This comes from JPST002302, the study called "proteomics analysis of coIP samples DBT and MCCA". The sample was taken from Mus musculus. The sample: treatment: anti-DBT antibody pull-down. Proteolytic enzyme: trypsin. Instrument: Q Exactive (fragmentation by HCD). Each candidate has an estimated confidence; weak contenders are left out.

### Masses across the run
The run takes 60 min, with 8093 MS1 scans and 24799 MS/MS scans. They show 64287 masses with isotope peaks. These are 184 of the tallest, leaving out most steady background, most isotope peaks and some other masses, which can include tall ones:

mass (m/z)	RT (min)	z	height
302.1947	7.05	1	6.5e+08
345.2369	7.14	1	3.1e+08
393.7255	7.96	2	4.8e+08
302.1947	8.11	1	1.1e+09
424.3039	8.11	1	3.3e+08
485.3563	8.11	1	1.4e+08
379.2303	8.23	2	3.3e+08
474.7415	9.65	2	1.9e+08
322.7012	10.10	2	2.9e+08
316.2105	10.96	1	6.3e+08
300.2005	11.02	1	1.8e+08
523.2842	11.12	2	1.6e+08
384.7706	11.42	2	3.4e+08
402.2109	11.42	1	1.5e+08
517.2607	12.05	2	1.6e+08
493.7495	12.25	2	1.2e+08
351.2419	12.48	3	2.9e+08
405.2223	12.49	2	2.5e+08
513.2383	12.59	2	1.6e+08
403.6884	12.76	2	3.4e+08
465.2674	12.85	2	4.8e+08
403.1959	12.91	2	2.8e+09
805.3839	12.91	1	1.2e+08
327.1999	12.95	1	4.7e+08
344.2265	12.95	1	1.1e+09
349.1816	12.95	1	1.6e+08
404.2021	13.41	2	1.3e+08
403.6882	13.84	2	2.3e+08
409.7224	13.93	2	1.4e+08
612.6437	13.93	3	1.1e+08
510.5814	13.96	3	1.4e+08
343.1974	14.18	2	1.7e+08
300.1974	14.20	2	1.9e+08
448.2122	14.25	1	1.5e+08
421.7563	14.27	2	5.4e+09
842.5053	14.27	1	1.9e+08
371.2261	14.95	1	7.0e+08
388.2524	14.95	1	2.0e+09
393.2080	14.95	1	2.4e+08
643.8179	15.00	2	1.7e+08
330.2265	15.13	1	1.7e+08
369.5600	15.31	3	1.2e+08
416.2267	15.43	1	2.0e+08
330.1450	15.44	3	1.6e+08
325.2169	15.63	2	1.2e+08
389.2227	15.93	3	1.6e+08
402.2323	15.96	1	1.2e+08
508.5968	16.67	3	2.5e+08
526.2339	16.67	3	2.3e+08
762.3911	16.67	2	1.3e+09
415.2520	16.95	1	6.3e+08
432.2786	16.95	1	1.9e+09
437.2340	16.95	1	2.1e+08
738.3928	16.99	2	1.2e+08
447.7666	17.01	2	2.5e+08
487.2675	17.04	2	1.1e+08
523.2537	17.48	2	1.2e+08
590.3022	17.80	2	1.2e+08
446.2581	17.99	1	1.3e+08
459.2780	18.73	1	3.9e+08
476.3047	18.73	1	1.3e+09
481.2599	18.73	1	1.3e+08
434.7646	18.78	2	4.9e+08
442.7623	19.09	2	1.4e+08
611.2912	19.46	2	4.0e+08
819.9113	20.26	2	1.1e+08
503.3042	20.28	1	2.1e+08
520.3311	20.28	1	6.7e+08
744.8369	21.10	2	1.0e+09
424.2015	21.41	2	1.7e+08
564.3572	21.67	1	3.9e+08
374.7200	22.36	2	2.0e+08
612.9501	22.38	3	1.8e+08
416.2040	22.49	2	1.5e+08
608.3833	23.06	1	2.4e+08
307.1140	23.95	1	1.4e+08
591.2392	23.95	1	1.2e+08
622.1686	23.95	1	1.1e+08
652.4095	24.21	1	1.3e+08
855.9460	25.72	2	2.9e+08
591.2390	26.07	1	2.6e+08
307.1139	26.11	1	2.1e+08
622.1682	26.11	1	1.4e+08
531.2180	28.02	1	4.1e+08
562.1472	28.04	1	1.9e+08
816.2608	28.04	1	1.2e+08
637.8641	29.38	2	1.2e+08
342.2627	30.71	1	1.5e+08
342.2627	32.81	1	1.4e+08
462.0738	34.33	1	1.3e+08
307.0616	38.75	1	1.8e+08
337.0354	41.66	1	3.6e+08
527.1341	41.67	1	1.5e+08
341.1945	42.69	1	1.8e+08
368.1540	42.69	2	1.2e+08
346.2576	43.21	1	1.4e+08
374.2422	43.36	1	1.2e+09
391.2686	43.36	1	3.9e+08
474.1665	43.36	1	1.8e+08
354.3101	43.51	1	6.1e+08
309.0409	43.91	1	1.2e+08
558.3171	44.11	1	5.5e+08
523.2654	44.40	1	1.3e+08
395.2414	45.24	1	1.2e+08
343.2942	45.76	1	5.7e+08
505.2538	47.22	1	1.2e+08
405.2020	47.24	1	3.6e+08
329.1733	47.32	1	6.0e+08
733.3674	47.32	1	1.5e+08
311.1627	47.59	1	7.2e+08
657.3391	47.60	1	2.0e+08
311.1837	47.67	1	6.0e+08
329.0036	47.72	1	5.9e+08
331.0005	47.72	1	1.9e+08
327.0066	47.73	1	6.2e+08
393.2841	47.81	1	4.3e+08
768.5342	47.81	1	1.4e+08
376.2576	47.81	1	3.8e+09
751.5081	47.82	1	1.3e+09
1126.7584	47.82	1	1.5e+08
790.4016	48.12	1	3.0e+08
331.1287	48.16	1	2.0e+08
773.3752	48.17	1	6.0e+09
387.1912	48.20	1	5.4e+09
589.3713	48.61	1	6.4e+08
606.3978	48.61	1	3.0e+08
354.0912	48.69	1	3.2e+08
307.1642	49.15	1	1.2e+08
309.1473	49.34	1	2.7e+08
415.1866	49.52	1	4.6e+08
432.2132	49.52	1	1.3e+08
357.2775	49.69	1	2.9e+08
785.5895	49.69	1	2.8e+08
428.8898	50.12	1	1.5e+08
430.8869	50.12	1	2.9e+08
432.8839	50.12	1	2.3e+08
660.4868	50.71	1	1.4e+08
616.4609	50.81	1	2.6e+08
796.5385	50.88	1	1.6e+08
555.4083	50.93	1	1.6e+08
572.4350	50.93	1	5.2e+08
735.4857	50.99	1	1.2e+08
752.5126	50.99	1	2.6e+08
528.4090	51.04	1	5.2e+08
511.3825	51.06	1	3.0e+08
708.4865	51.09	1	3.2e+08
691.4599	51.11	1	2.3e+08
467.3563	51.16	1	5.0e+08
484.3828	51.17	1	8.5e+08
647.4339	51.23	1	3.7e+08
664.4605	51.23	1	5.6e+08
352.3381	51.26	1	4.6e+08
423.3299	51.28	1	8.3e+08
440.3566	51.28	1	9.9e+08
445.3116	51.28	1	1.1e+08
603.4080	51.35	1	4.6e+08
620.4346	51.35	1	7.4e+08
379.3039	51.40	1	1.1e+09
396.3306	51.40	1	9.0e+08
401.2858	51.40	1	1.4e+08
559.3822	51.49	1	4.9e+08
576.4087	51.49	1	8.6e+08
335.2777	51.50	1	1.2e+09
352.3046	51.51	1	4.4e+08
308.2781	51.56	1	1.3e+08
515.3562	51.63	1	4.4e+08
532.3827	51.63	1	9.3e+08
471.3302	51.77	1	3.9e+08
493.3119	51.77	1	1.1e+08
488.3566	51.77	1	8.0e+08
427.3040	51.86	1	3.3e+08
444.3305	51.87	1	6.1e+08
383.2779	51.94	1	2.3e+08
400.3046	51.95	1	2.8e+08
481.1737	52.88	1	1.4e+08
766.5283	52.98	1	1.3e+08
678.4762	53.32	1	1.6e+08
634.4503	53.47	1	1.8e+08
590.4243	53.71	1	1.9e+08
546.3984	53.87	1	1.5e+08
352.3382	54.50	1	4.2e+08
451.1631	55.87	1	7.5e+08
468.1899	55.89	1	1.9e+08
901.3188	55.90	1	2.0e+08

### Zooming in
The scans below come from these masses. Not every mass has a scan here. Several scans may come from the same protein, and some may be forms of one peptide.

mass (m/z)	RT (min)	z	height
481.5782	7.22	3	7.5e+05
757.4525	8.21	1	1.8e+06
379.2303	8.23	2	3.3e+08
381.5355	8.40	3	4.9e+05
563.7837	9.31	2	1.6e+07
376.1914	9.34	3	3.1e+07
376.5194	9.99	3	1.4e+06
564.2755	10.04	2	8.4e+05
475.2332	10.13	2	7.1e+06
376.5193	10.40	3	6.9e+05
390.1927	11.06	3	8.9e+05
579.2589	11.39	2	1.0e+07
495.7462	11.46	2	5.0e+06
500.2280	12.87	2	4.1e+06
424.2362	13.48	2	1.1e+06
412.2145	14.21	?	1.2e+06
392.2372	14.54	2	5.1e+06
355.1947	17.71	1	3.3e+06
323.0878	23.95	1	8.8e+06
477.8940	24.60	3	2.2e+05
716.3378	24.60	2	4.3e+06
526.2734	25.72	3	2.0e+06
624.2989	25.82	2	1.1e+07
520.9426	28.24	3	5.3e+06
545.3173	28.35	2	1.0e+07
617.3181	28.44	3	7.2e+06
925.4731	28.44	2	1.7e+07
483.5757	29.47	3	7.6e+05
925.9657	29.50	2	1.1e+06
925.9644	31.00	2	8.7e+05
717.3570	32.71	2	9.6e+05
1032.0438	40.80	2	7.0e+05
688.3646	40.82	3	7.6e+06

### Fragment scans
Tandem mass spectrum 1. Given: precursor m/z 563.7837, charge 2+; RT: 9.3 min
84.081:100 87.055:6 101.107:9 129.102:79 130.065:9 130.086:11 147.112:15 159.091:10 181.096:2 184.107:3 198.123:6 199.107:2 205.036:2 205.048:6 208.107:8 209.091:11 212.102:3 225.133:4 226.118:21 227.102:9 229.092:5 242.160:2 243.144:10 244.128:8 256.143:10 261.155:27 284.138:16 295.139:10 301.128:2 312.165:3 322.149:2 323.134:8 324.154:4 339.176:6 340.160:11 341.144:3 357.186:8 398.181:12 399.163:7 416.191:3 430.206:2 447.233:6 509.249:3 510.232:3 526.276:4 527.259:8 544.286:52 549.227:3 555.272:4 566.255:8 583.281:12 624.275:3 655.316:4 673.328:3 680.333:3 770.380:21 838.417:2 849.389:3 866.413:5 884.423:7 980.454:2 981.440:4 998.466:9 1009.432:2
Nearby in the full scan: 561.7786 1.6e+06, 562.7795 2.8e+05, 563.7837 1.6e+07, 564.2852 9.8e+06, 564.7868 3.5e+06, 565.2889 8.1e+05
Annotation: 84.081 = imm K-17; 87.055 = imm N; 101.107 = a1; 129.102 = y1-18; 130.086 = y1-17; 147.112 = y1; 159.091 = imm W; 184.107 = int. NP-28; 199.107 = int. PE-28; 209.091 = int. PE-18; 212.102 = int. NP; 225.133 = b2-18; 226.118 = b2-17; 227.102 = int. PE; 229.092 = int. NN; 243.144 = b2; 244.128 = y2-17; 256.143 = int. PW-28; 261.155 = y2; 284.138 = int. PW; 301.128 = int. WN; 323.134 = int. NPE-18; 324.154 = int. PEP; 339.176 = b3-18; 340.160 = b3-17; 341.144 = int. NPE; 357.186 = b3; 398.181 = int. PWN; 430.206 = y3-17; 447.233 = y3; 510.232 = int. PEPW; 526.276 = y4-18; 527.259 = y4-17; 544.286 = y4; 555.272 = precursor-17(2+); 566.255 = b5-17; 583.281 = b5; 624.275 = int. PEPWN; 655.316 = y5-18; 673.328 = y5; 680.333 = b6; 770.380 = y6; 838.417 = a7; 849.389 = b7-17; 866.413 = b7; 884.423 = y7; 980.454 = b8; 981.440 = y8-17; 998.466 = y8
Candidate: KNNPEPWNK (confidence 0.99)
Protein: Cytochrome c oxidase subunit NDUFA4 (Ndufa4, Q62425)

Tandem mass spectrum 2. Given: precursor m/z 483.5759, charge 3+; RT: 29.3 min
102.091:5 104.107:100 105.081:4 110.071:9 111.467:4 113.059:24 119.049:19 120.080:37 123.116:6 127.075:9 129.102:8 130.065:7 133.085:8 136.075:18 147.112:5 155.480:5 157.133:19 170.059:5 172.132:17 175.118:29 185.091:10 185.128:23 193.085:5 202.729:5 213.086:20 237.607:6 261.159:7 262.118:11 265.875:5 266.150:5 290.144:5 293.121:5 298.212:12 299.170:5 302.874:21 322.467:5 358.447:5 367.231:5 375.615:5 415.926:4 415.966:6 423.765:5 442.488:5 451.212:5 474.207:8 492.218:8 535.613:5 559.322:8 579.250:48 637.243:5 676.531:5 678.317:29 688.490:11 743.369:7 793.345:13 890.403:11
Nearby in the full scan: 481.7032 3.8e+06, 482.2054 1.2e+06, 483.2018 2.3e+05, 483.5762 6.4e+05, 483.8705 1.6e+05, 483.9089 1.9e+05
Annotation: 120.080 = imm F; 157.133 = a2; 175.118 = y1; 185.128 = b2; 237.607 = y3-18(2+); 290.144 = y2; 298.212 = b3; 474.207 = y3-18; 492.218 = y3; 559.322 = b5; 579.250 = y4; 678.317 = y5; 793.345 = y6; 890.403 = y7
Candidate: LALFNPDVSW[+15.9949]DR (confidence 0.90)
Protein: Cytochrome c oxidase subunit NDUFA4 (Ndufa4, Q62425)

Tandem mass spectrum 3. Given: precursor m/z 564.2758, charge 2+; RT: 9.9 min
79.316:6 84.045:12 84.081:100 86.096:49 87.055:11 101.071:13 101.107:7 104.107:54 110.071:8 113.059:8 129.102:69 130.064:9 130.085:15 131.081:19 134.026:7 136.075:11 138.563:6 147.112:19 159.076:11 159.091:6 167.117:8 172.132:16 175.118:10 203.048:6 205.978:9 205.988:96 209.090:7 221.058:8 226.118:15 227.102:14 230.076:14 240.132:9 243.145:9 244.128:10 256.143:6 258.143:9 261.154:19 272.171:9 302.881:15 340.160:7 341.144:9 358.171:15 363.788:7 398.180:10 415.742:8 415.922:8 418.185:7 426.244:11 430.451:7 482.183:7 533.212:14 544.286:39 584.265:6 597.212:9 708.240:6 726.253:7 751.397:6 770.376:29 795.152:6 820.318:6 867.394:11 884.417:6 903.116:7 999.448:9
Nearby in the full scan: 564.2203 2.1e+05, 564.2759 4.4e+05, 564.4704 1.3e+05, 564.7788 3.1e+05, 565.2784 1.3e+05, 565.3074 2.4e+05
Against scan 1, this peptide measures about 0.98 Da heavier. Shared peaks include scan 1's y1, y2, y4, y6 and y7. Shifted by that mass: scan 1's b2 to 244.128, b3 to 358.171, b5 to 584.265, b7 to 867.394, y8 to 999.448.
Annotation: 84.045 = imm E-18; 84.081 = imm K-17; 87.055 = imm N; 101.107 = a1; 129.102 = y1-18; 130.085 = y1-17; 147.112 = y1; 159.091 = imm W; 226.118 = b2-18; 227.102 = b2-17; 243.145 = y2-18; 244.128 = b2; 261.154 = y2; 340.160 = b3-18; 341.144 = b3-17; 358.171 = b3; 398.180 = int. PWN; 544.286 = y4; 584.265 = b5; 770.376 = y6; 867.394 = b7; 884.417 = y7; 999.448 = y8
Candidate: KN[+0.9840]NPEPWNK (confidence 0.95)
Protein: Cytochrome c oxidase subunit NDUFA4 (Ndufa4, Q62425)

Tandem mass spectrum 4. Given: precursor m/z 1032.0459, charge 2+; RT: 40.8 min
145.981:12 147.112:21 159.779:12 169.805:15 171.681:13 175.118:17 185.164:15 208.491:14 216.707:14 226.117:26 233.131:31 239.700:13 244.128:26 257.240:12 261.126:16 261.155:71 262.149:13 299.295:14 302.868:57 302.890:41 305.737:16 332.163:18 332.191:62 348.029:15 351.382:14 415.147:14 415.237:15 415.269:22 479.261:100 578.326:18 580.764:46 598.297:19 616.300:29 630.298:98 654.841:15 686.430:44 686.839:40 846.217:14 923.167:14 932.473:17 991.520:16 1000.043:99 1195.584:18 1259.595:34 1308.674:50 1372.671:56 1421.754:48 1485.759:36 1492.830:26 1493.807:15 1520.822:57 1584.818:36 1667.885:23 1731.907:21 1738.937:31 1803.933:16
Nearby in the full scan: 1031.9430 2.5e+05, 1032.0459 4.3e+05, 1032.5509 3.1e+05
Annotation: 147.112 = y1; 233.131 = a2; 244.128 = y2-17; 261.126 = b2; 261.155 = y2; 332.163 = b3; 332.191 = y3; 479.261 = y4; 578.326 = y5; 580.764 = b10(2+); 630.298 = b11(2+); 686.839 = b12(2+); 1000.043 = precursor-64(2+); 1195.584 = b11-64; 1259.595 = b11; 1308.674 = b12-64; 1372.671 = b12; 1421.754 = b13-64; 1485.759 = b13; 1520.822 = b14-64; 1584.818 = b14; 1667.885 = b15-64; 1731.907 = b15; 1738.937 = b16-64
Candidate: M[+15.9949]LAEDELRDAVLLVFANK (confidence 0.99)
Protein: ADP-ribosylation factor 1 (Arf1, P84078) (or a close relative)

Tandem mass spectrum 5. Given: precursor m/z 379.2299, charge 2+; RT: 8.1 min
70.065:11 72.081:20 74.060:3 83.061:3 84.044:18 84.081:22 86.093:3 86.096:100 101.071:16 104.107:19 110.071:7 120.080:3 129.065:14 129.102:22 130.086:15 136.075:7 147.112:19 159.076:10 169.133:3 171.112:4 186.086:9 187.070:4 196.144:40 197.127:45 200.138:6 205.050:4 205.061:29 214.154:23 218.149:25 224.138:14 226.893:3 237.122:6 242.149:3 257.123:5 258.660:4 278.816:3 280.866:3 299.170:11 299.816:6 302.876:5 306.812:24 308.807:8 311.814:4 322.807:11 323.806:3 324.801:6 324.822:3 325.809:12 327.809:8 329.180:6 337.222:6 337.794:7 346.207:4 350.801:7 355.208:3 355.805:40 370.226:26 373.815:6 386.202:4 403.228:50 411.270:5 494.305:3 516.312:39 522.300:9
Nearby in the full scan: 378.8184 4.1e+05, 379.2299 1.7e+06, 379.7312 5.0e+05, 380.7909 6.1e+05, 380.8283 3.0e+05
Annotation: 84.044 = imm Q-17; 84.081 = imm K-17; 86.096 = imm L/I; 101.071 = a1; 129.102 = y1-18; 130.086 = y1-17; 147.112 = y1; 171.112 = int. LG; 186.086 = int. GQ; 200.138 = y2-18; 214.154 = a2; 218.149 = y2; 224.138 = b2-18; 242.149 = b2; 257.123 = int. GQA; 258.660 = y5(2+); 299.170 = int. LGQ; 329.180 = y3-17; 337.222 = b3-18; 346.207 = y3; 370.226 = precursor-18(2+); 386.202 = y4-17; 403.228 = y4; 516.312 = y5; 522.300 = b5-18
Candidate: QILGQAK (confidence 0.98)
Protein: Cytochrome c oxidase subunit NDUFA4 (Ndufa4, Q62425)

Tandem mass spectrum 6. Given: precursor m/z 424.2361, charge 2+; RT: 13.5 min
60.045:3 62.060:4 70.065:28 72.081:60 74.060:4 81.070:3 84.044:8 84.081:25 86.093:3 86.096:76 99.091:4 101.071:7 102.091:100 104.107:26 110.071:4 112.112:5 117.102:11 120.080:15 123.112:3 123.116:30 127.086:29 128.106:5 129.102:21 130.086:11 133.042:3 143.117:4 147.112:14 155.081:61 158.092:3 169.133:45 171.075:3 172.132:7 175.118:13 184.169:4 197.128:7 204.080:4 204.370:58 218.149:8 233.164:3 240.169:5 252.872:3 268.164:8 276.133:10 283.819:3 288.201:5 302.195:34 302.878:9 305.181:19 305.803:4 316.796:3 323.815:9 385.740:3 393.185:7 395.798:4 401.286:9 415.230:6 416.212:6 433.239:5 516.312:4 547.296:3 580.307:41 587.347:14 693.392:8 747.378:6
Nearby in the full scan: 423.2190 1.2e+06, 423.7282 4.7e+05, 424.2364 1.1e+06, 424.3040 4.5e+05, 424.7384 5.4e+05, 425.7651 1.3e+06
Annotation: 60.045 = imm S; 70.065 = a1; 84.044 = imm Q-17; 84.081 = imm K-17; 86.096 = imm L/I; 101.071 = imm Q; 120.080 = imm F; 127.086 = a2; 129.102 = y1-18; 130.086 = y1-17; 147.112 = y1; 155.081 = b2; 218.149 = y2; 240.169 = a3; 268.164 = b3; 305.181 = y3; 415.230 = b4; 416.212 = y4-17; 433.239 = y4; 580.307 = y5; 693.392 = y6
Candidate: [+26.0157]-AGIFQSAK (confidence 0.85)
Protein: Cytochrome c oxidase subunit 6C (Cox6c, Q9CPQ1)

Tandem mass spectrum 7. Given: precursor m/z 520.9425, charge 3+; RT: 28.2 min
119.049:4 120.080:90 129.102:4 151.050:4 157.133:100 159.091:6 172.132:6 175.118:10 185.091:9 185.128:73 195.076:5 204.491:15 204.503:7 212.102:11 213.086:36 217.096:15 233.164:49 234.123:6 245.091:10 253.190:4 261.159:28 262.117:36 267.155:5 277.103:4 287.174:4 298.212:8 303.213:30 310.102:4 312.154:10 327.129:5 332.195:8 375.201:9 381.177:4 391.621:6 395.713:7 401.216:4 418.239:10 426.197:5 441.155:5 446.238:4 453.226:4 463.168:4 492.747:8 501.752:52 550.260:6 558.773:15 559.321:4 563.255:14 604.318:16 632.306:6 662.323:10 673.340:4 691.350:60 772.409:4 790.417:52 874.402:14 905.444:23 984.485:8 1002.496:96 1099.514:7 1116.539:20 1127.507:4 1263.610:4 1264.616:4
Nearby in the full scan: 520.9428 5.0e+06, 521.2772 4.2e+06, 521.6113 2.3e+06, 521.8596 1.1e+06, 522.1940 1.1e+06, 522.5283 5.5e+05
Against scan 2, the neutral mass is about 112.10 Da heavier. The peaks in common include that scan's b2, b3 and b5. Moved by the same mass: that scan's y3 to 604.318 (y4 here), y4 to 691.350 (y5 here), y5 to 790.417 (y6 here), y6 to 905.444 (y7 here), y7 to 1002.496 (y8 here).
Annotation: 120.080 = imm F; 129.102 = y1-18; 157.133 = a2; 159.091 = imm W; 185.091 = int. PD-28; 185.128 = b2; 212.102 = int. NP; 213.086 = int. PD; 233.164 = int. LF-28; 234.123 = int. FN-28; 261.159 = int. LF; 262.117 = int. FN; 298.212 = b3; 303.213 = y2; 312.154 = int. PDV; 327.129 = int. NPD; 332.195 = int. ALF; 375.201 = int. LFN; 395.713 = y6(2+); 401.216 = y3-17; 418.239 = y3; 426.197 = int. NPDV; 446.238 = int. ALFN; 453.226 = y7(2+); 492.747 = y8-18(2+); 501.752 = y8(2+); 550.260 = y9-17(2+); 558.773 = y9(2+); 559.321 = b5; 604.318 = y4; 632.306 = y10(2+); 673.340 = y5-18; 691.350 = y5; 772.409 = y6-18; 790.417 = y6; 905.444 = y7; 984.485 = y8-18; 1002.496 = y8; 1099.514 = y9-17; 1116.539 = y9; 1263.610 = y10; 1264.616 = y10 13C
Candidate: LALFNPDVSWDRK (confidence 0.99)
Protein: Cytochrome c oxidase subunit NDUFA4 (Ndufa4, Q62425)

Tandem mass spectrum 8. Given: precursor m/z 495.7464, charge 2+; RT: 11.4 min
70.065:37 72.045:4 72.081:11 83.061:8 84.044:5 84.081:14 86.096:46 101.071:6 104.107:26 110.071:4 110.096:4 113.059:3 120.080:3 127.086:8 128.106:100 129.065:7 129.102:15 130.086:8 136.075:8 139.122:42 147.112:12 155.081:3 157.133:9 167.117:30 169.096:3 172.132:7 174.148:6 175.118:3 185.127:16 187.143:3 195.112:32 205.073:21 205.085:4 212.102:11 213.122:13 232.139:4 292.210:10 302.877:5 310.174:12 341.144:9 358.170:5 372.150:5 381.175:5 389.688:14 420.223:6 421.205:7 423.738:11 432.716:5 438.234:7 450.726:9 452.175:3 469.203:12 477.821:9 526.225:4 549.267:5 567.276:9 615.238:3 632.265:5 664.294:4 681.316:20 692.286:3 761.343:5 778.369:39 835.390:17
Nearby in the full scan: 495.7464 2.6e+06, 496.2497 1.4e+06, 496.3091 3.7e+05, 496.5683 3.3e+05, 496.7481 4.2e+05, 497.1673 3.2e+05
Annotation: 70.065 = imm P; 84.044 = imm E-18; 84.081 = imm K-17; 86.096 = imm L/I; 101.071 = imm Q; 127.086 = int. GP-28; 128.106 = a1; 129.102 = y1-18; 130.086 = y1-17; 136.075 = imm Y; 147.112 = y1; 155.081 = int. GP; 185.127 = a2; 195.112 = b2-18; 212.102 = int. PN; 213.122 = b2; 310.174 = b3; 341.144 = int. PNE; 372.150 = int. NEQ; 381.175 = y6-17(2+); 389.688 = y6(2+); 420.223 = y3-18; 421.205 = y3-17; 438.234 = y3; 469.203 = int. PNEQ; 549.267 = y4-18; 567.276 = y4; 632.265 = int. PNEQY; 664.294 = b6-17; 681.316 = b6; 761.343 = y6-17; 778.369 = y6; 835.390 = y7
Candidate: [+42.0106]-LGPNEQYK (confidence 0.85)
Protein: Cytochrome c oxidase subunit NDUFA4 (Ndufa4, Q62425)

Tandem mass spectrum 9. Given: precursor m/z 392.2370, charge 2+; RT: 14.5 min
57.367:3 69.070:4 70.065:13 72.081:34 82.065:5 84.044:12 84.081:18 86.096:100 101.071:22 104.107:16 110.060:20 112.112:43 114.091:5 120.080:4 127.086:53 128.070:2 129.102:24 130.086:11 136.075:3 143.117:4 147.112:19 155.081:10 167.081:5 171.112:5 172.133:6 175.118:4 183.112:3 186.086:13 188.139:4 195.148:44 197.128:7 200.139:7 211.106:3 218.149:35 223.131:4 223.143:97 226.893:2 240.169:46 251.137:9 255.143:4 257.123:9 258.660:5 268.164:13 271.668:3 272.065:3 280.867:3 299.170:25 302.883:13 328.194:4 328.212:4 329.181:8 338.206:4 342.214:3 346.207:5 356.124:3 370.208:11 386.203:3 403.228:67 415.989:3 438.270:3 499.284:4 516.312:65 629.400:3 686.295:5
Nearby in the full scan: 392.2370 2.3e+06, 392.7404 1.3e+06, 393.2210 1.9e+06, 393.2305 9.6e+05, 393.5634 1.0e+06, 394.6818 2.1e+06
Compared with scan 5, the neutral mass is about 26.01 Da heavier. Recurring here: that scan's y1, y2, y3, y4, y5 and y5(2+). Shifted by that mass: scan 5's b2 to 268.164.
Annotation: 84.044 = imm Q-17; 84.081 = imm K-17; 86.096 = imm L/I; 101.071 = imm Q; 127.086 = a1; 129.102 = y1-18; 130.086 = y1-17; 143.117 = int. LG-28; 147.112 = y1; 155.081 = b1; 171.112 = int. LG; 186.086 = int. GQ; 200.139 = y2-18; 218.149 = y2; 240.169 = a2; 251.137 = b2-17; 257.123 = int. GQA; 258.660 = y5(2+); 268.164 = b2; 299.170 = int. LGQ; 328.194 = y3-18; 329.181 = y3-17; 346.207 = y3; 370.208 = int. LGQA; 386.203 = y4-17; 403.228 = y4; 438.270 = b4; 499.284 = y5-17; 516.312 = y5; 629.400 = y6
Candidate: [+26.0157]-QILGQAK (confidence 0.90)
Protein: Cytochrome c oxidase subunit NDUFA4 (Ndufa4, Q62425)

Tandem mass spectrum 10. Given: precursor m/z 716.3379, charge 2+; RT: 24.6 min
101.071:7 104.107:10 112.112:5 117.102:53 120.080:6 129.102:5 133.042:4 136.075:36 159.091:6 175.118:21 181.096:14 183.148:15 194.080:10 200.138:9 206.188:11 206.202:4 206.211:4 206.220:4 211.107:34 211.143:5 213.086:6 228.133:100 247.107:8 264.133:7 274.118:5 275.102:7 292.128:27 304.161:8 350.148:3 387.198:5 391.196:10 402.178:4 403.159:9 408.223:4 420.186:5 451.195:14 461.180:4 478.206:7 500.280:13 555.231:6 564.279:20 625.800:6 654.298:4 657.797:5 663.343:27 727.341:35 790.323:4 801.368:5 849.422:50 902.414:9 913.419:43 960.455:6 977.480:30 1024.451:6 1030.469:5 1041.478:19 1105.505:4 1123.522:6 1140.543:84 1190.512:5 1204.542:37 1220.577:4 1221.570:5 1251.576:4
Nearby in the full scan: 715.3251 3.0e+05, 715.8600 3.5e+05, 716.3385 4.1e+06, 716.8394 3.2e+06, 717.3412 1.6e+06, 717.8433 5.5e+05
Annotation: 101.071 = imm Q; 136.075 = imm Y; 159.091 = imm W; 175.118 = y1; 200.138 = a2; 211.107 = b2-17; 228.133 = b2; 264.133 = int. QY-28; 292.128 = int. QY; 304.161 = y2; 350.148 = int. WY; 387.198 = y3-64; 391.196 = b3; 420.186 = int. QYQ; 451.195 = y3; 478.206 = int. YQW; 500.280 = y4-64; 564.279 = y4; 657.797 = y9-18(2+); 663.343 = y5-64; 727.341 = y5; 849.422 = y6-64; 913.419 = y6; 977.480 = y7-64; 1024.451 = y7-17; 1041.478 = y7; 1140.543 = y8-64; 1204.542 = y8
Candidate: VQYQWYLM[+15.9949]ER (confidence 0.99)
Protein: NADH dehydrogenase [ubiquinone] 1 alpha subcomplex subunit 1 (Ndufa1, O35683)

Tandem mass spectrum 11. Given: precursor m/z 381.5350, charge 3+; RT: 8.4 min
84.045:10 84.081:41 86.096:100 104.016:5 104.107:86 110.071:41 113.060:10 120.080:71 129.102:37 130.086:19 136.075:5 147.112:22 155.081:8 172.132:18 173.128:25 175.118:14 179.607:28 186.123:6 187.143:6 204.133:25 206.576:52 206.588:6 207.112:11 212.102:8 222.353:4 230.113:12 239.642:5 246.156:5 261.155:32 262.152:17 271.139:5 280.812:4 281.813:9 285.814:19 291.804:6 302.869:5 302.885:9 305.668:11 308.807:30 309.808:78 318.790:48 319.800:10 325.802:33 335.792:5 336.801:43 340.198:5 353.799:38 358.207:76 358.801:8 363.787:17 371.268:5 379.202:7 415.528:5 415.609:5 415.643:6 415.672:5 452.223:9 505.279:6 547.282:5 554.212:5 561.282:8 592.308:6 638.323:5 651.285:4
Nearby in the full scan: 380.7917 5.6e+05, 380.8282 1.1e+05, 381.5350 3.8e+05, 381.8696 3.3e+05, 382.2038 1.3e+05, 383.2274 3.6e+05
Annotation: 84.045 = imm E-18; 84.081 = imm K-17; 110.071 = imm H; 120.080 = imm F; 129.102 = y1-18; 130.086 = y1-17; 147.112 = y1; 179.607 = y4(2+); 186.123 = y2-18; 204.133 = y2; 212.102 = int. PGG; 261.155 = y3; 340.198 = y4-18; 358.207 = y4; 452.223 = b4; 505.279 = y5; 592.308 = y6; 638.323 = b6
Candidate: HKGEVSFPGGK (confidence 0.99)
Protein: Mitochondrial coenzyme A diphosphatase NUDT8 (Nudt8, Q9CR24)

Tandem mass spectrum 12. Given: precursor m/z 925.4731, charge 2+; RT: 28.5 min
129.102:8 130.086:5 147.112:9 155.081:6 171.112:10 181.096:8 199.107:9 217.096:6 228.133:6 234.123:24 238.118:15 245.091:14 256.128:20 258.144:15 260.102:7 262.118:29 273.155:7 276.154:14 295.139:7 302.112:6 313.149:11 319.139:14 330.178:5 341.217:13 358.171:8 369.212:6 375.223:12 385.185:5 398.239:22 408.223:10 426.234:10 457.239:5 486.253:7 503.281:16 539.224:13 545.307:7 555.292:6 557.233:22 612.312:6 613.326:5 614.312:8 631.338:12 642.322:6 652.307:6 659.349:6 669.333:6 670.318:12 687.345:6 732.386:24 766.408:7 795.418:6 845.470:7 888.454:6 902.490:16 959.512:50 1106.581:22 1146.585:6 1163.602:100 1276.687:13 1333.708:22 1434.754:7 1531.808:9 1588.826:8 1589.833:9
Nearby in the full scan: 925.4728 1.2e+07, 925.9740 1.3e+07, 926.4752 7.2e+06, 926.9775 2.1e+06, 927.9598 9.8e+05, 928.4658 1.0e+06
Annotation: 129.102 = y1-18; 130.086 = y1-17; 147.112 = y1; 155.081 = int. GP; 171.112 = int. GI; 181.096 = int. PT-18; 199.107 = int. PT; 228.133 = int. QV; 234.123 = a2; 238.118 = int. GPT-18; 245.091 = b2-17; 256.128 = int. GPT; 258.144 = y2-18; 262.118 = b2; 276.154 = y2; 302.112 = b3-17; 313.149 = int. GPTG; 319.139 = b3; 358.171 = int. TQQ; 369.212 = int. PTGI; 375.223 = y3; 426.234 = int. PTGIG; 457.239 = int. TQQV; 486.253 = y4-17; 503.281 = y4; 557.233 = b6-17; 613.326 = y5-18; 614.312 = y5-17; 631.338 = y5; 659.349 = a7; 669.333 = b7-18; 670.318 = b7-17; 687.345 = b7; 732.386 = y6; 766.408 = y15(2+); 845.470 = y7; 902.490 = y8; 959.512 = y9; 1106.581 = y10; 1146.585 = y11-17; 1163.602 = y11; 1276.687 = y12; 1333.708 = y13; 1434.754 = y14; 1531.808 = y15; 1588.826 = y16; 1589.833 = y16 13C
Candidate: NFGPTGIGFGGLTQQVEK (confidence 0.99)
Protein: Cysteine and glycine-rich protein 3 (Csrp3, P50462)

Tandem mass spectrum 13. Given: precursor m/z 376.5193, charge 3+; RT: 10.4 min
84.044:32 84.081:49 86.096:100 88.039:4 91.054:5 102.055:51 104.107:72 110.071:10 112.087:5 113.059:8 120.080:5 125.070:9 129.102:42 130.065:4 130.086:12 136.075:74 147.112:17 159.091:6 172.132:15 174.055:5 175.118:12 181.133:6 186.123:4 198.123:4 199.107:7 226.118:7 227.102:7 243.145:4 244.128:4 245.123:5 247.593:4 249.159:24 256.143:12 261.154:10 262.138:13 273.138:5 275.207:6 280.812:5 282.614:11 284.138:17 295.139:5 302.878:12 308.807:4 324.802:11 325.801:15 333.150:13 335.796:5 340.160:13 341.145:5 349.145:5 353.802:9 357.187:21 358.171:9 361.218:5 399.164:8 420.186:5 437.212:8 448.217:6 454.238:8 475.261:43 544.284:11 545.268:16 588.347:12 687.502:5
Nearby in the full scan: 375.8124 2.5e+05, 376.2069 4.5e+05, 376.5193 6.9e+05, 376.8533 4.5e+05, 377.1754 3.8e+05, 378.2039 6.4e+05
Compared with scan 1, this peptide measures about 0.98 Da heavier. The peaks in common include that scan's b2, b3 and y1. Shifted by that mass: scan 1's y2 to 262.138, y3 to 448.217, y4 to 545.268.
Annotation: 84.044 = imm E-18; 84.081 = imm K-17; 102.055 = imm E; 129.102 = y1-18; 130.086 = y1-17; 147.112 = y1; 159.091 = imm W; 226.118 = b2-17; 243.145 = b2; 244.128 = y2-18; 262.138 = y2; 273.138 = y4(2+); 340.160 = b3-17; 357.187 = b3; 437.212 = b4-17; 448.217 = y3; 454.238 = b4; 545.268 = y4
Candidate: KNNPEPWN[+0.9840]K (confidence 0.90)
Protein: Cytochrome c oxidase subunit NDUFA4 (Ndufa4, Q62425)

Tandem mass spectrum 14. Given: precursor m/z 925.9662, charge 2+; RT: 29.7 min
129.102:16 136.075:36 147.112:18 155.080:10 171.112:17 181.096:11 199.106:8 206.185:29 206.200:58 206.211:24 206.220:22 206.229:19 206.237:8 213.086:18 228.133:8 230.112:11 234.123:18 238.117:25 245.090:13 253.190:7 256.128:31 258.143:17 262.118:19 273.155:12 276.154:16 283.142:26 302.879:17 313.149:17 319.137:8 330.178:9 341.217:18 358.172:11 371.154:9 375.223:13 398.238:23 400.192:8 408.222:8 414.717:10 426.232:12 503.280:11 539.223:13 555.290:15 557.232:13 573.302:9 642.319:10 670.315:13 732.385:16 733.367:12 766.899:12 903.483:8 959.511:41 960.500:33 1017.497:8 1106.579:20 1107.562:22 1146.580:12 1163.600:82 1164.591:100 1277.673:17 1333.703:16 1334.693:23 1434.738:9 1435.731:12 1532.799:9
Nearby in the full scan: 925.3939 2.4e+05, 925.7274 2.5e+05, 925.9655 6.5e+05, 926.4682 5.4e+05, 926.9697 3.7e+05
Relative to scan 12, this peptide measures about 0.99 Da heavier. Shared peaks include scan 12's b2, b3, y1, y2, y3 and y4. Shifted by that mass: that scan's y6 to 733.367, y8 to 903.483, y9 to 960.500, y10 to 1107.562, y11 to 1164.591.
Annotation: 129.102 = y1-18; 147.112 = y1; 228.133 = int. GIG; 234.123 = a2; 238.117 = int. GPT-18; 245.090 = b2-17; 256.128 = int. GPT; 258.143 = y2-18; 262.118 = b2; 276.154 = y2; 313.149 = int. GPTG; 319.137 = b3; 375.223 = y3; 426.232 = int. PTGIG; 503.280 = y4; 557.232 = b6-17; 573.302 = int. PTGIGF; 670.315 = b7-17; 733.367 = y6; 766.899 = y15(2+); 903.483 = y8; 960.500 = y9; 1107.562 = y10; 1146.580 = y11-18; 1164.591 = y11; 1277.673 = y12; 1334.693 = y13; 1435.731 = y14; 1532.799 = y15
Candidate: NFGPTGIGFGGLTQ[+0.9840]QVEK (confidence 0.80)
Protein: Cysteine and glycine-rich protein 3 (Csrp3, P50462), if the peptide is right

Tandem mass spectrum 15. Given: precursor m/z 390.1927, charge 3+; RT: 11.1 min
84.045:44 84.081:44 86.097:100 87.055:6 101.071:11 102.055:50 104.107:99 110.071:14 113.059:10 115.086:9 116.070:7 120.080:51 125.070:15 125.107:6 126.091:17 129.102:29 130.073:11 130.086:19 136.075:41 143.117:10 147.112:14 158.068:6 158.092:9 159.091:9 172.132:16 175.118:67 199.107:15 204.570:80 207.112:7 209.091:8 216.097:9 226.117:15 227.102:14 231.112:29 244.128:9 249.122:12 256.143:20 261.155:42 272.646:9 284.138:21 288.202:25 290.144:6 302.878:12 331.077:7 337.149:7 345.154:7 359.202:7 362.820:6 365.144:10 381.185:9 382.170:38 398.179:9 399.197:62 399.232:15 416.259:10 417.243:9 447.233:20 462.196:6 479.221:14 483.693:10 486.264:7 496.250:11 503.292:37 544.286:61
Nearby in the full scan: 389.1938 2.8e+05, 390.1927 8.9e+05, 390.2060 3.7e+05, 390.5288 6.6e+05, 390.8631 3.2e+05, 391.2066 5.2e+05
Annotation: 84.045 = imm E-18; 84.081 = imm K-17; 87.055 = imm N; 102.055 = imm E; 129.102 = y1-18; 130.086 = y1-17; 143.117 = a1; 147.112 = y1; 159.091 = imm W; 244.128 = y2-17; 261.155 = y2; 272.646 = y4(2+); 381.185 = b3-18; 382.170 = b3-17; 398.179 = int. PWN; 399.197 = b3; 447.233 = y3; 479.221 = b4-17; 496.250 = b4; 544.286 = y4
Candidate: [+42.0106]-KNNPEPWNK (confidence 0.50); K[+42.0106]NNPEPWNK (confidence 0.10)
These differ only in where the modification sits.
Protein: Cytochrome c oxidase subunit NDUFA4 (Ndufa4, Q62425), if the peptide is right

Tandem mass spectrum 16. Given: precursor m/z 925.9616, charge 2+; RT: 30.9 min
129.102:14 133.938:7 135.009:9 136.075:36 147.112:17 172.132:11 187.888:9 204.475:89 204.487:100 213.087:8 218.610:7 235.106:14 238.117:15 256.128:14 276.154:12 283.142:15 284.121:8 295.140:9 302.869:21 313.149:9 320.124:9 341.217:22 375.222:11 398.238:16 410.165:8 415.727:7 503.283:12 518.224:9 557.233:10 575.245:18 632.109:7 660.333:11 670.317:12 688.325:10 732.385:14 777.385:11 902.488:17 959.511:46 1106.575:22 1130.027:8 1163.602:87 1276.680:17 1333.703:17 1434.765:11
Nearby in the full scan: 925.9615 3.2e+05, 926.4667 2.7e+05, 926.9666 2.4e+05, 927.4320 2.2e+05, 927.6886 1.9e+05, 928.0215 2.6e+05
Relative to scan 12, the neutral mass is about 0.98 Da heavier. Recurring here: that scan's y6, y8, y9, y10, y11, y12, y13 and y14. Moved by the same mass: that scan's b3 to 320.124, b7 to 688.325.
Annotation: 129.102 = y1-18; 147.112 = y1; 235.106 = a2; 238.117 = int. GPT-18; 256.128 = int. GPT; 276.154 = y2; 313.149 = int. GPTG; 320.124 = b3; 375.222 = y3; 503.283 = y4; 518.224 = b5; 557.233 = b6-18; 575.245 = b6; 660.333 = a7; 670.317 = b7-18; 688.325 = b7; 732.385 = y6; 902.488 = y8; 959.511 = y9; 1106.575 = y10; 1163.602 = y11; 1276.680 = y12; 1333.703 = y13; 1434.765 = y14
Candidate: N[+0.9840]FGPTGIGFGGLTQQVEK (confidence 0.98)
Protein: Cysteine and glycine-rich protein 3 (Csrp3, P50462)

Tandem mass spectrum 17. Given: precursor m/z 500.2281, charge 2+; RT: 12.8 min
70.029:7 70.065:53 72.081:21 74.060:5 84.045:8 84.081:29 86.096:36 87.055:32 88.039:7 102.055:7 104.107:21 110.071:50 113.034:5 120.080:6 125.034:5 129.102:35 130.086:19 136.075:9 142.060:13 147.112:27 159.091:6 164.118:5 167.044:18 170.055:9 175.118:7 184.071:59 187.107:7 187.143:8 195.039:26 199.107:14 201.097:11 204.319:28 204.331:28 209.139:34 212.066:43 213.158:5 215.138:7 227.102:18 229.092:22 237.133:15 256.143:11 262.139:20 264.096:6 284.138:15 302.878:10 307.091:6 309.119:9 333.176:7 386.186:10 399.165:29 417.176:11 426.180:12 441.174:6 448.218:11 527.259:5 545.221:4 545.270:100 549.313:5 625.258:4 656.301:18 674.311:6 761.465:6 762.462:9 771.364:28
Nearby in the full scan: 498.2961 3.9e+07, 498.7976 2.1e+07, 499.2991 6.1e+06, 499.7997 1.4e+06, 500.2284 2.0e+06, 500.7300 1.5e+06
Relative to scan 13, the neutral mass is about 128.09 Da lighter. Recurring here: scan 13's y1, y2, y3 and y4. Moved by the same mass: scan 13's b3 to 229.092 (b2 here).
Annotation: 70.065 = imm P; 84.045 = imm E-18; 84.081 = imm K-17; 87.055 = a1; 102.055 = imm E; 129.102 = y1-18; 130.086 = y1-17; 147.112 = y1; 159.091 = imm W; 201.097 = a2; 212.066 = b2-17; 229.092 = b2; 262.139 = y2; 309.119 = b3-17; 386.186 = y6(2+); 399.165 = int. PWN[+0.9840]; 448.218 = y3; 527.259 = y4-18; 545.270 = y4; 625.258 = int. PEPWN[+0.9840]; 656.301 = y5-18; 674.311 = y5; 771.364 = y6
Candidate: NNPEPWN[+0.9840]K (confidence 0.99)
Protein: Cytochrome c oxidase subunit NDUFA4 (Ndufa4, Q62425)

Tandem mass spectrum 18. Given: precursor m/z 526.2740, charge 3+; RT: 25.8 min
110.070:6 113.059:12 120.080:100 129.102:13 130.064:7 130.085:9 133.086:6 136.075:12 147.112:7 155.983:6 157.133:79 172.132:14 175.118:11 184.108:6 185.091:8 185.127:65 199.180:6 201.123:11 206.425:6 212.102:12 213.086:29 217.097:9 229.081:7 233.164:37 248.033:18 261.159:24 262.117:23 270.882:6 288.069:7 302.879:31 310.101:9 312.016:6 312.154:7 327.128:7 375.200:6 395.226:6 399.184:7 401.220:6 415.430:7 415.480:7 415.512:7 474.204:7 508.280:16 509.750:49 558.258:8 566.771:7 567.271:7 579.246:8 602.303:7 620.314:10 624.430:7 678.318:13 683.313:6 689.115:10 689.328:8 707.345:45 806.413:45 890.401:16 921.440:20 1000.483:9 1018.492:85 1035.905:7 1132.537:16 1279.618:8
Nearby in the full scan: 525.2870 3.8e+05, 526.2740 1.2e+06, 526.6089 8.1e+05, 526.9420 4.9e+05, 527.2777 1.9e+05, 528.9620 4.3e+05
Compared with scan 7, this peptide measures about 15.99 Da heavier. Shared peaks include scan 7's b2. Moved by the same mass: that scan's y4 to 620.314, y5 to 707.345, y6 to 806.413, y7 to 921.440, y8 to 1018.492.
Annotation: 120.080 = imm F; 129.102 = y1-18; 130.085 = y1-17; 147.112 = y1; 157.133 = a2; 184.108 = int. NP-28; 185.091 = int. PD-28; 185.127 = b2; 212.102 = int. NP; 213.086 = int. PD; 233.164 = int. LF-28; 261.159 = int. LF; 262.117 = int. FN; 312.154 = int. PDV; 327.128 = int. NPD; 375.200 = int. LFN; 399.184 = int. PDVS; 509.750 = y8(2+); 558.258 = y9-17(2+); 566.771 = y9(2+); 567.271 = y9(2+) 13C; 602.303 = y4-18; 620.314 = y4; 689.328 = y5-18; 707.345 = y5; 806.413 = y6; 921.440 = y7; 1000.483 = y8-18; 1018.492 = y8; 1132.537 = y9
Candidate: LALFNPDVSW[+15.9949]DRK (confidence 0.75)
Protein: Cytochrome c oxidase subunit NDUFA4 (Ndufa4, Q62425), if the peptide is right

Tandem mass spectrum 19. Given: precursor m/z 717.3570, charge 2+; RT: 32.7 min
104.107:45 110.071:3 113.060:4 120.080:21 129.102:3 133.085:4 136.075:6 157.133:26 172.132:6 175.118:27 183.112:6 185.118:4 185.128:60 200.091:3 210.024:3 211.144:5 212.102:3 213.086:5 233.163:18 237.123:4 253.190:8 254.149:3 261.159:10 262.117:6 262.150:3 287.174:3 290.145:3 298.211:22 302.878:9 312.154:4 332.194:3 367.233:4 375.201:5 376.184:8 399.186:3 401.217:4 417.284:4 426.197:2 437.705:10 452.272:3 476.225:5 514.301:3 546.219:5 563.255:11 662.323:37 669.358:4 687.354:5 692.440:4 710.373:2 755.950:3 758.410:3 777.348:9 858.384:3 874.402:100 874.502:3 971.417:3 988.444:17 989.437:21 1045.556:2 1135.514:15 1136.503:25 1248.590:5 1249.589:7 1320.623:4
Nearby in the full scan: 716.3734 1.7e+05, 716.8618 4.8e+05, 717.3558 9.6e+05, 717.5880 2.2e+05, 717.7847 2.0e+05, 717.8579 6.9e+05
Against scan 2, this peptide measures about 15.01 Da lighter. The peaks in common include that scan's b2, b3, y1 and y2.
Annotation: 120.080 = imm F; 157.133 = a2; 175.118 = y1; 185.128 = b2; 213.086 = int. N[+0.9840]P; 233.163 = int. LF-28; 261.159 = int. LF; 290.145 = y2; 298.211 = b3; 312.154 = int. PDV; 332.194 = int. ALF; 376.184 = int. LFN[+0.9840]; 399.186 = int. PDVS; 437.705 = y7(2+); 476.225 = y3; 563.255 = y4; 662.323 = y5; 777.348 = y6; 874.402 = y7; 971.417 = y8-18; 989.437 = y8; 1136.503 = y9; 1249.589 = y10; 1320.623 = y11
Candidate: LALFN[+0.9840]PDVSWDR (confidence 0.85); LALFNPDVSWDR selected as M+1 (confidence 0.10)
Either deamidation, or the instrument picked a heavier isotope.
Protein: Cytochrome c oxidase subunit NDUFA4 (Ndufa4, Q62425)

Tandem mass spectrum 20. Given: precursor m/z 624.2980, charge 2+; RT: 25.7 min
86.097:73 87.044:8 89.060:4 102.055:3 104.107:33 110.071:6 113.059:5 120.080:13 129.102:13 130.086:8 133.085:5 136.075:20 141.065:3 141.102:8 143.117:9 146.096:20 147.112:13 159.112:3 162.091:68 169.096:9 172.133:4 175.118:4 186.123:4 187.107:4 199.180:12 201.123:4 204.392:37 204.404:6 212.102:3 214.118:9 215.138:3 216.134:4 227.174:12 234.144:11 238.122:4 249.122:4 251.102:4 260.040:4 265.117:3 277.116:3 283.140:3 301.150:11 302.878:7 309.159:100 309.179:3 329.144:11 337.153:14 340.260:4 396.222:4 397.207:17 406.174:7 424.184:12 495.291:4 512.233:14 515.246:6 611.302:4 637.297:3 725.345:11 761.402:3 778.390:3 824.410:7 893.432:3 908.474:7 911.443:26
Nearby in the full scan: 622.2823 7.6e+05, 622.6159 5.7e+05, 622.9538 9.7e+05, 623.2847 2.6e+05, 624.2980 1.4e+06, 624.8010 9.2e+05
Annotation: 120.080 = imm F; 129.102 = y1-18; 130.086 = y1-17; 136.075 = imm Y; 146.096 = a1; 147.112 = y1; 159.112 = int. SV-28; 169.096 = int. SV-18; 186.123 = int. VN-28; 187.107 = int. SV; 214.118 = int. VN; 216.134 = y2-18; 234.144 = y2; 251.102 = int. YS; 283.140 = int. SVN-18; 301.150 = int. SVN; 309.159 = a2; 329.144 = int. NVD; 337.153 = b2; 397.207 = y3; 406.174 = b3-18; 424.184 = b3; 512.233 = y4; 611.302 = y5; 637.297 = b5; 725.345 = y6; 824.410 = y7; 893.432 = y8-18; 911.443 = y8
Candidate: [+26.0157]-FYSVNVDYSK (confidence 0.85)
Protein: Cytochrome c oxidase subunit NDUFA4 (Ndufa4, Q62425)

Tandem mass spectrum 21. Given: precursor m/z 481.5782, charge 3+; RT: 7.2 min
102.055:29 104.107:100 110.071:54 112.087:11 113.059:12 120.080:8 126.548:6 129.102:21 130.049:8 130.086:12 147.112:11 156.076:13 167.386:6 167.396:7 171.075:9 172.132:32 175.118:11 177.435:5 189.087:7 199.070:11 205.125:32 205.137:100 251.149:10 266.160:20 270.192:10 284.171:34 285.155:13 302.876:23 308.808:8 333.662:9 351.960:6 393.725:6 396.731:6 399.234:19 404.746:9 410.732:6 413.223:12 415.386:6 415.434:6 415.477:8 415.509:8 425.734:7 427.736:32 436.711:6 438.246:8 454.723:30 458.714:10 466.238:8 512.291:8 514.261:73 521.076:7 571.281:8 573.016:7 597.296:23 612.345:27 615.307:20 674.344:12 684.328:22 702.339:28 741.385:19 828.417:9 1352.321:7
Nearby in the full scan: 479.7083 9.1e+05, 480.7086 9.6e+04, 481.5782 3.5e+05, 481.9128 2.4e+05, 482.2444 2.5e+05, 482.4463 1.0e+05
Annotation: 102.055 = imm E; 110.071 = imm H; 112.087 = imm R-17; 129.102 = y1-18; 130.086 = y1-17; 147.112 = y1; 266.160 = y2-18; 270.192 = b2; 284.171 = y2; 399.234 = b3; 466.238 = int. TNLH; 514.261 = b4; 571.281 = b10-18(2+); 597.296 = b5-18; 612.345 = y5; 615.307 = b5; 674.344 = a6; 684.328 = b6-18; 702.339 = b6; 741.385 = y6; 828.417 = y7
Candidate: RLEDTSETNLHK (confidence 0.99)
Protein: Ubiquinol-cytochrome c reductase complex assembly factor 5 (Uqcc5, Q8C1Q6)

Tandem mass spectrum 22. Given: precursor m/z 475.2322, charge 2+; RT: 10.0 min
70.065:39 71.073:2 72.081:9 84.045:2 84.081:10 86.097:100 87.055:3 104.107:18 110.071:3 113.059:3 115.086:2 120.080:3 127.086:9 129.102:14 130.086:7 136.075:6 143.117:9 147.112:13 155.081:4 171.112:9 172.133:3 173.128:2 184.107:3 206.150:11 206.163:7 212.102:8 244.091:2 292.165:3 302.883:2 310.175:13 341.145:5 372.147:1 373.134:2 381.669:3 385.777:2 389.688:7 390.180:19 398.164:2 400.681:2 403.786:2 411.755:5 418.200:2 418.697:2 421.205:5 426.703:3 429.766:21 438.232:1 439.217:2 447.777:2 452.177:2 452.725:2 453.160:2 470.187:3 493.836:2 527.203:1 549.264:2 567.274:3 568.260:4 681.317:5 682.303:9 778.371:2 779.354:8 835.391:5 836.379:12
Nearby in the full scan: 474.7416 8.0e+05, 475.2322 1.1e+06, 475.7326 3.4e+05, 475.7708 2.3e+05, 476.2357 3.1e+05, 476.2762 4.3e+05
Relative to scan 8, the neutral mass is about 41.03 Da lighter. The peaks in common include scan 8's y1, y3 and y4.
Annotation: 70.065 = imm P; 84.045 = imm E-18; 84.081 = imm K-17; 86.097 = imm L/I; 127.086 = int. GP-28; 129.102 = y1-18; 130.086 = y1-17; 136.075 = imm Y; 143.117 = a2; 147.112 = y1; 155.081 = int. GP; 171.112 = b2; 292.165 = y2-18; 310.175 = y2; 373.134 = int. N[+0.9840]EQ; 381.669 = y6-17(2+); 390.180 = y6(2+); 421.205 = y3-17; 438.232 = y3; 470.187 = int. PN[+0.9840]EQ; 549.264 = y4-18; 567.274 = y4; 682.303 = y5; 779.354 = y6; 836.379 = y7
Candidate: LGPN[+0.9840]EQYK (confidence 0.85); LGPNEQ[+0.9840]YK (confidence 0.10)
These differ only in where the modification sits.
Protein: Cytochrome c oxidase subunit NDUFA4 (Ndufa4, Q62425)

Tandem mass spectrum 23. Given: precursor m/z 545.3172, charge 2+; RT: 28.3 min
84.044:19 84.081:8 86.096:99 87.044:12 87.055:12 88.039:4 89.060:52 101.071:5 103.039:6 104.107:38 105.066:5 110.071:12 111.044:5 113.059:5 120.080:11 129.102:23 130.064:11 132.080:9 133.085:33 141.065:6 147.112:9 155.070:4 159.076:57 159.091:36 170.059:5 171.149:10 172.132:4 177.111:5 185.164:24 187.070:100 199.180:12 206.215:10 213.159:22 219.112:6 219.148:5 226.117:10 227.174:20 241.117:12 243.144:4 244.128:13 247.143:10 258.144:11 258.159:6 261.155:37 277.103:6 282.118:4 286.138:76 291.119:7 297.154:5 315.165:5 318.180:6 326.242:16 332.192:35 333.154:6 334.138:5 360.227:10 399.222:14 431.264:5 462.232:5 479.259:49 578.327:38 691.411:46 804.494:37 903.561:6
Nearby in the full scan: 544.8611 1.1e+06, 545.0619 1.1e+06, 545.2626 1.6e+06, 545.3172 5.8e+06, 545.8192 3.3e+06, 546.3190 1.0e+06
Against scan 4, the neutral mass is about 973.46 Da lighter. The peaks in common include that scan's y1, y2, y3, y4 and y5. Shifted by that mass: that scan's b11 to 286.138 (b3 here), b12 to 399.222 (b4 here).
Annotation: 84.081 = imm K-17; 86.096 = imm L/I; 87.055 = imm N; 88.039 = a1; 120.080 = imm F; 129.102 = y1-18; 147.112 = y1; 159.076 = a2; 185.164 = int. VL-28; 187.070 = b2; 199.180 = int. LL-28; 213.159 = int. VL; 219.112 = int. FA; 219.148 = int. VF-28; 227.174 = int. LL; 243.144 = y2-18; 244.128 = y2-17; 247.143 = int. VF; 258.144 = a3; 261.155 = y2; 286.138 = b3; 315.165 = y3-17; 318.180 = int. VFA; 326.242 = int. VLL; 332.192 = y3; 333.154 = int. FAN; 360.227 = int. LVF; 399.222 = b4; 431.264 = int. LVFA; 462.232 = y4-17; 479.259 = y4; 578.327 = y5; 691.411 = y6; 804.494 = y7; 903.561 = y8
Candidate: DAVLLVFANK (confidence 0.99)
Protein: ADP-ribosylation factor 1 (Arf1, P84078) (or a close relative)

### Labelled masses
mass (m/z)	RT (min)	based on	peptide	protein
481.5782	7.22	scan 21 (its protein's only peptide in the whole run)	RLEDTSETNLHK	Uqcc5 (rests on one peptide)
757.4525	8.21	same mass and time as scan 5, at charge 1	QILGQAK	Ndufa4
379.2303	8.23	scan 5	QILGQAK	Ndufa4
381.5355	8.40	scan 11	HKGEVSFPGGK	Nudt8
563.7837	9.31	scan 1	KNNPEPWNK	Ndufa4
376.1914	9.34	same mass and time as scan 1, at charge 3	KNNPEPWNK	Ndufa4
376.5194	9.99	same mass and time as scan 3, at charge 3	KN[+0.9840]NPEPWNK	Ndufa4
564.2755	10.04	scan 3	KN[+0.9840]NPEPWNK	Ndufa4
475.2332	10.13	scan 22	LGPN[+0.9840]EQYK (site uncertain)	Ndufa4
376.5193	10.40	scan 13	KNNPEPWN[+0.9840]K	Ndufa4
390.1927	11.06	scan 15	[+42.0106]-KNNPEPWNK (only a guess)	Ndufa4, if the peptide is right
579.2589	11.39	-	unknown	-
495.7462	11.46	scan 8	[+42.0106]-LGPNEQYK	Ndufa4
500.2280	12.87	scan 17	NNPEPWN[+0.9840]K	Ndufa4
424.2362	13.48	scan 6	[+26.0157]-AGIFQSAK	Cox6c
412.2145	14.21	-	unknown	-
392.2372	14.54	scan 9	[+26.0157]-QILGQAK	Ndufa4
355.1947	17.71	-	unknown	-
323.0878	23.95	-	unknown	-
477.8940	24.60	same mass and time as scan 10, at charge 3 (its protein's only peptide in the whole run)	VQYQWYLM[+15.9949]ER	Ndufa1 (rests on one peptide)
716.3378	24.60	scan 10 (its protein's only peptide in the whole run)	VQYQWYLM[+15.9949]ER	Ndufa1 (rests on one peptide)
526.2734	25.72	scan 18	LALFNPDVSW[+15.9949]DRK (uncertain)	Ndufa4, if the peptide is right
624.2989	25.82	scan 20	[+26.0157]-FYSVNVDYSK	Ndufa4
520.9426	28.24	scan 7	LALFNPDVSWDRK	Ndufa4
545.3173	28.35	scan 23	DAVLLVFANK	Arf1 (or a close relative)
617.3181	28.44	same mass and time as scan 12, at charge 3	NFGPTGIGFGGLTQQVEK	Csrp3
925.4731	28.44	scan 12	NFGPTGIGFGGLTQQVEK	Csrp3
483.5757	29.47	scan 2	LALFNPDVSW[+15.9949]DR	Ndufa4
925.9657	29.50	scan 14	NFGPTGIGFGGLTQ[+0.9840]QVEK (uncertain)	Csrp3, if the peptide is right
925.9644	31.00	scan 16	N[+0.9840]FGPTGIGFGGLTQQVEK	Csrp3
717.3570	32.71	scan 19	LALFN[+0.9840]PDVSWDR	Ndufa4
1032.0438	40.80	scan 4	M[+15.9949]LAEDELRDAVLLVFANK	Arf1 (or a close relative)
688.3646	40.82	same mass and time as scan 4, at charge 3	M[+15.9949]LAEDELRDAVLLVFANK	Arf1 (or a close relative)

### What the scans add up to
- Scans 1, 2, 3, 5, 7, 8, 9, 13, 17, 19, 20 and 22: 7 peptides of Cytochrome c oxidase subunit NDUFA4 (Ndufa4, Q62425). These scans cover residues 4-10 and 36-74 of its 82 residues. Scans 15 and 18 may belong here too.
- Scans 4 and 23: 2 peptides of ADP-ribosylation factor 1 (Arf1, P84078). These scans cover residues 110-127 of its 181 residues. Each could also come from a close relative.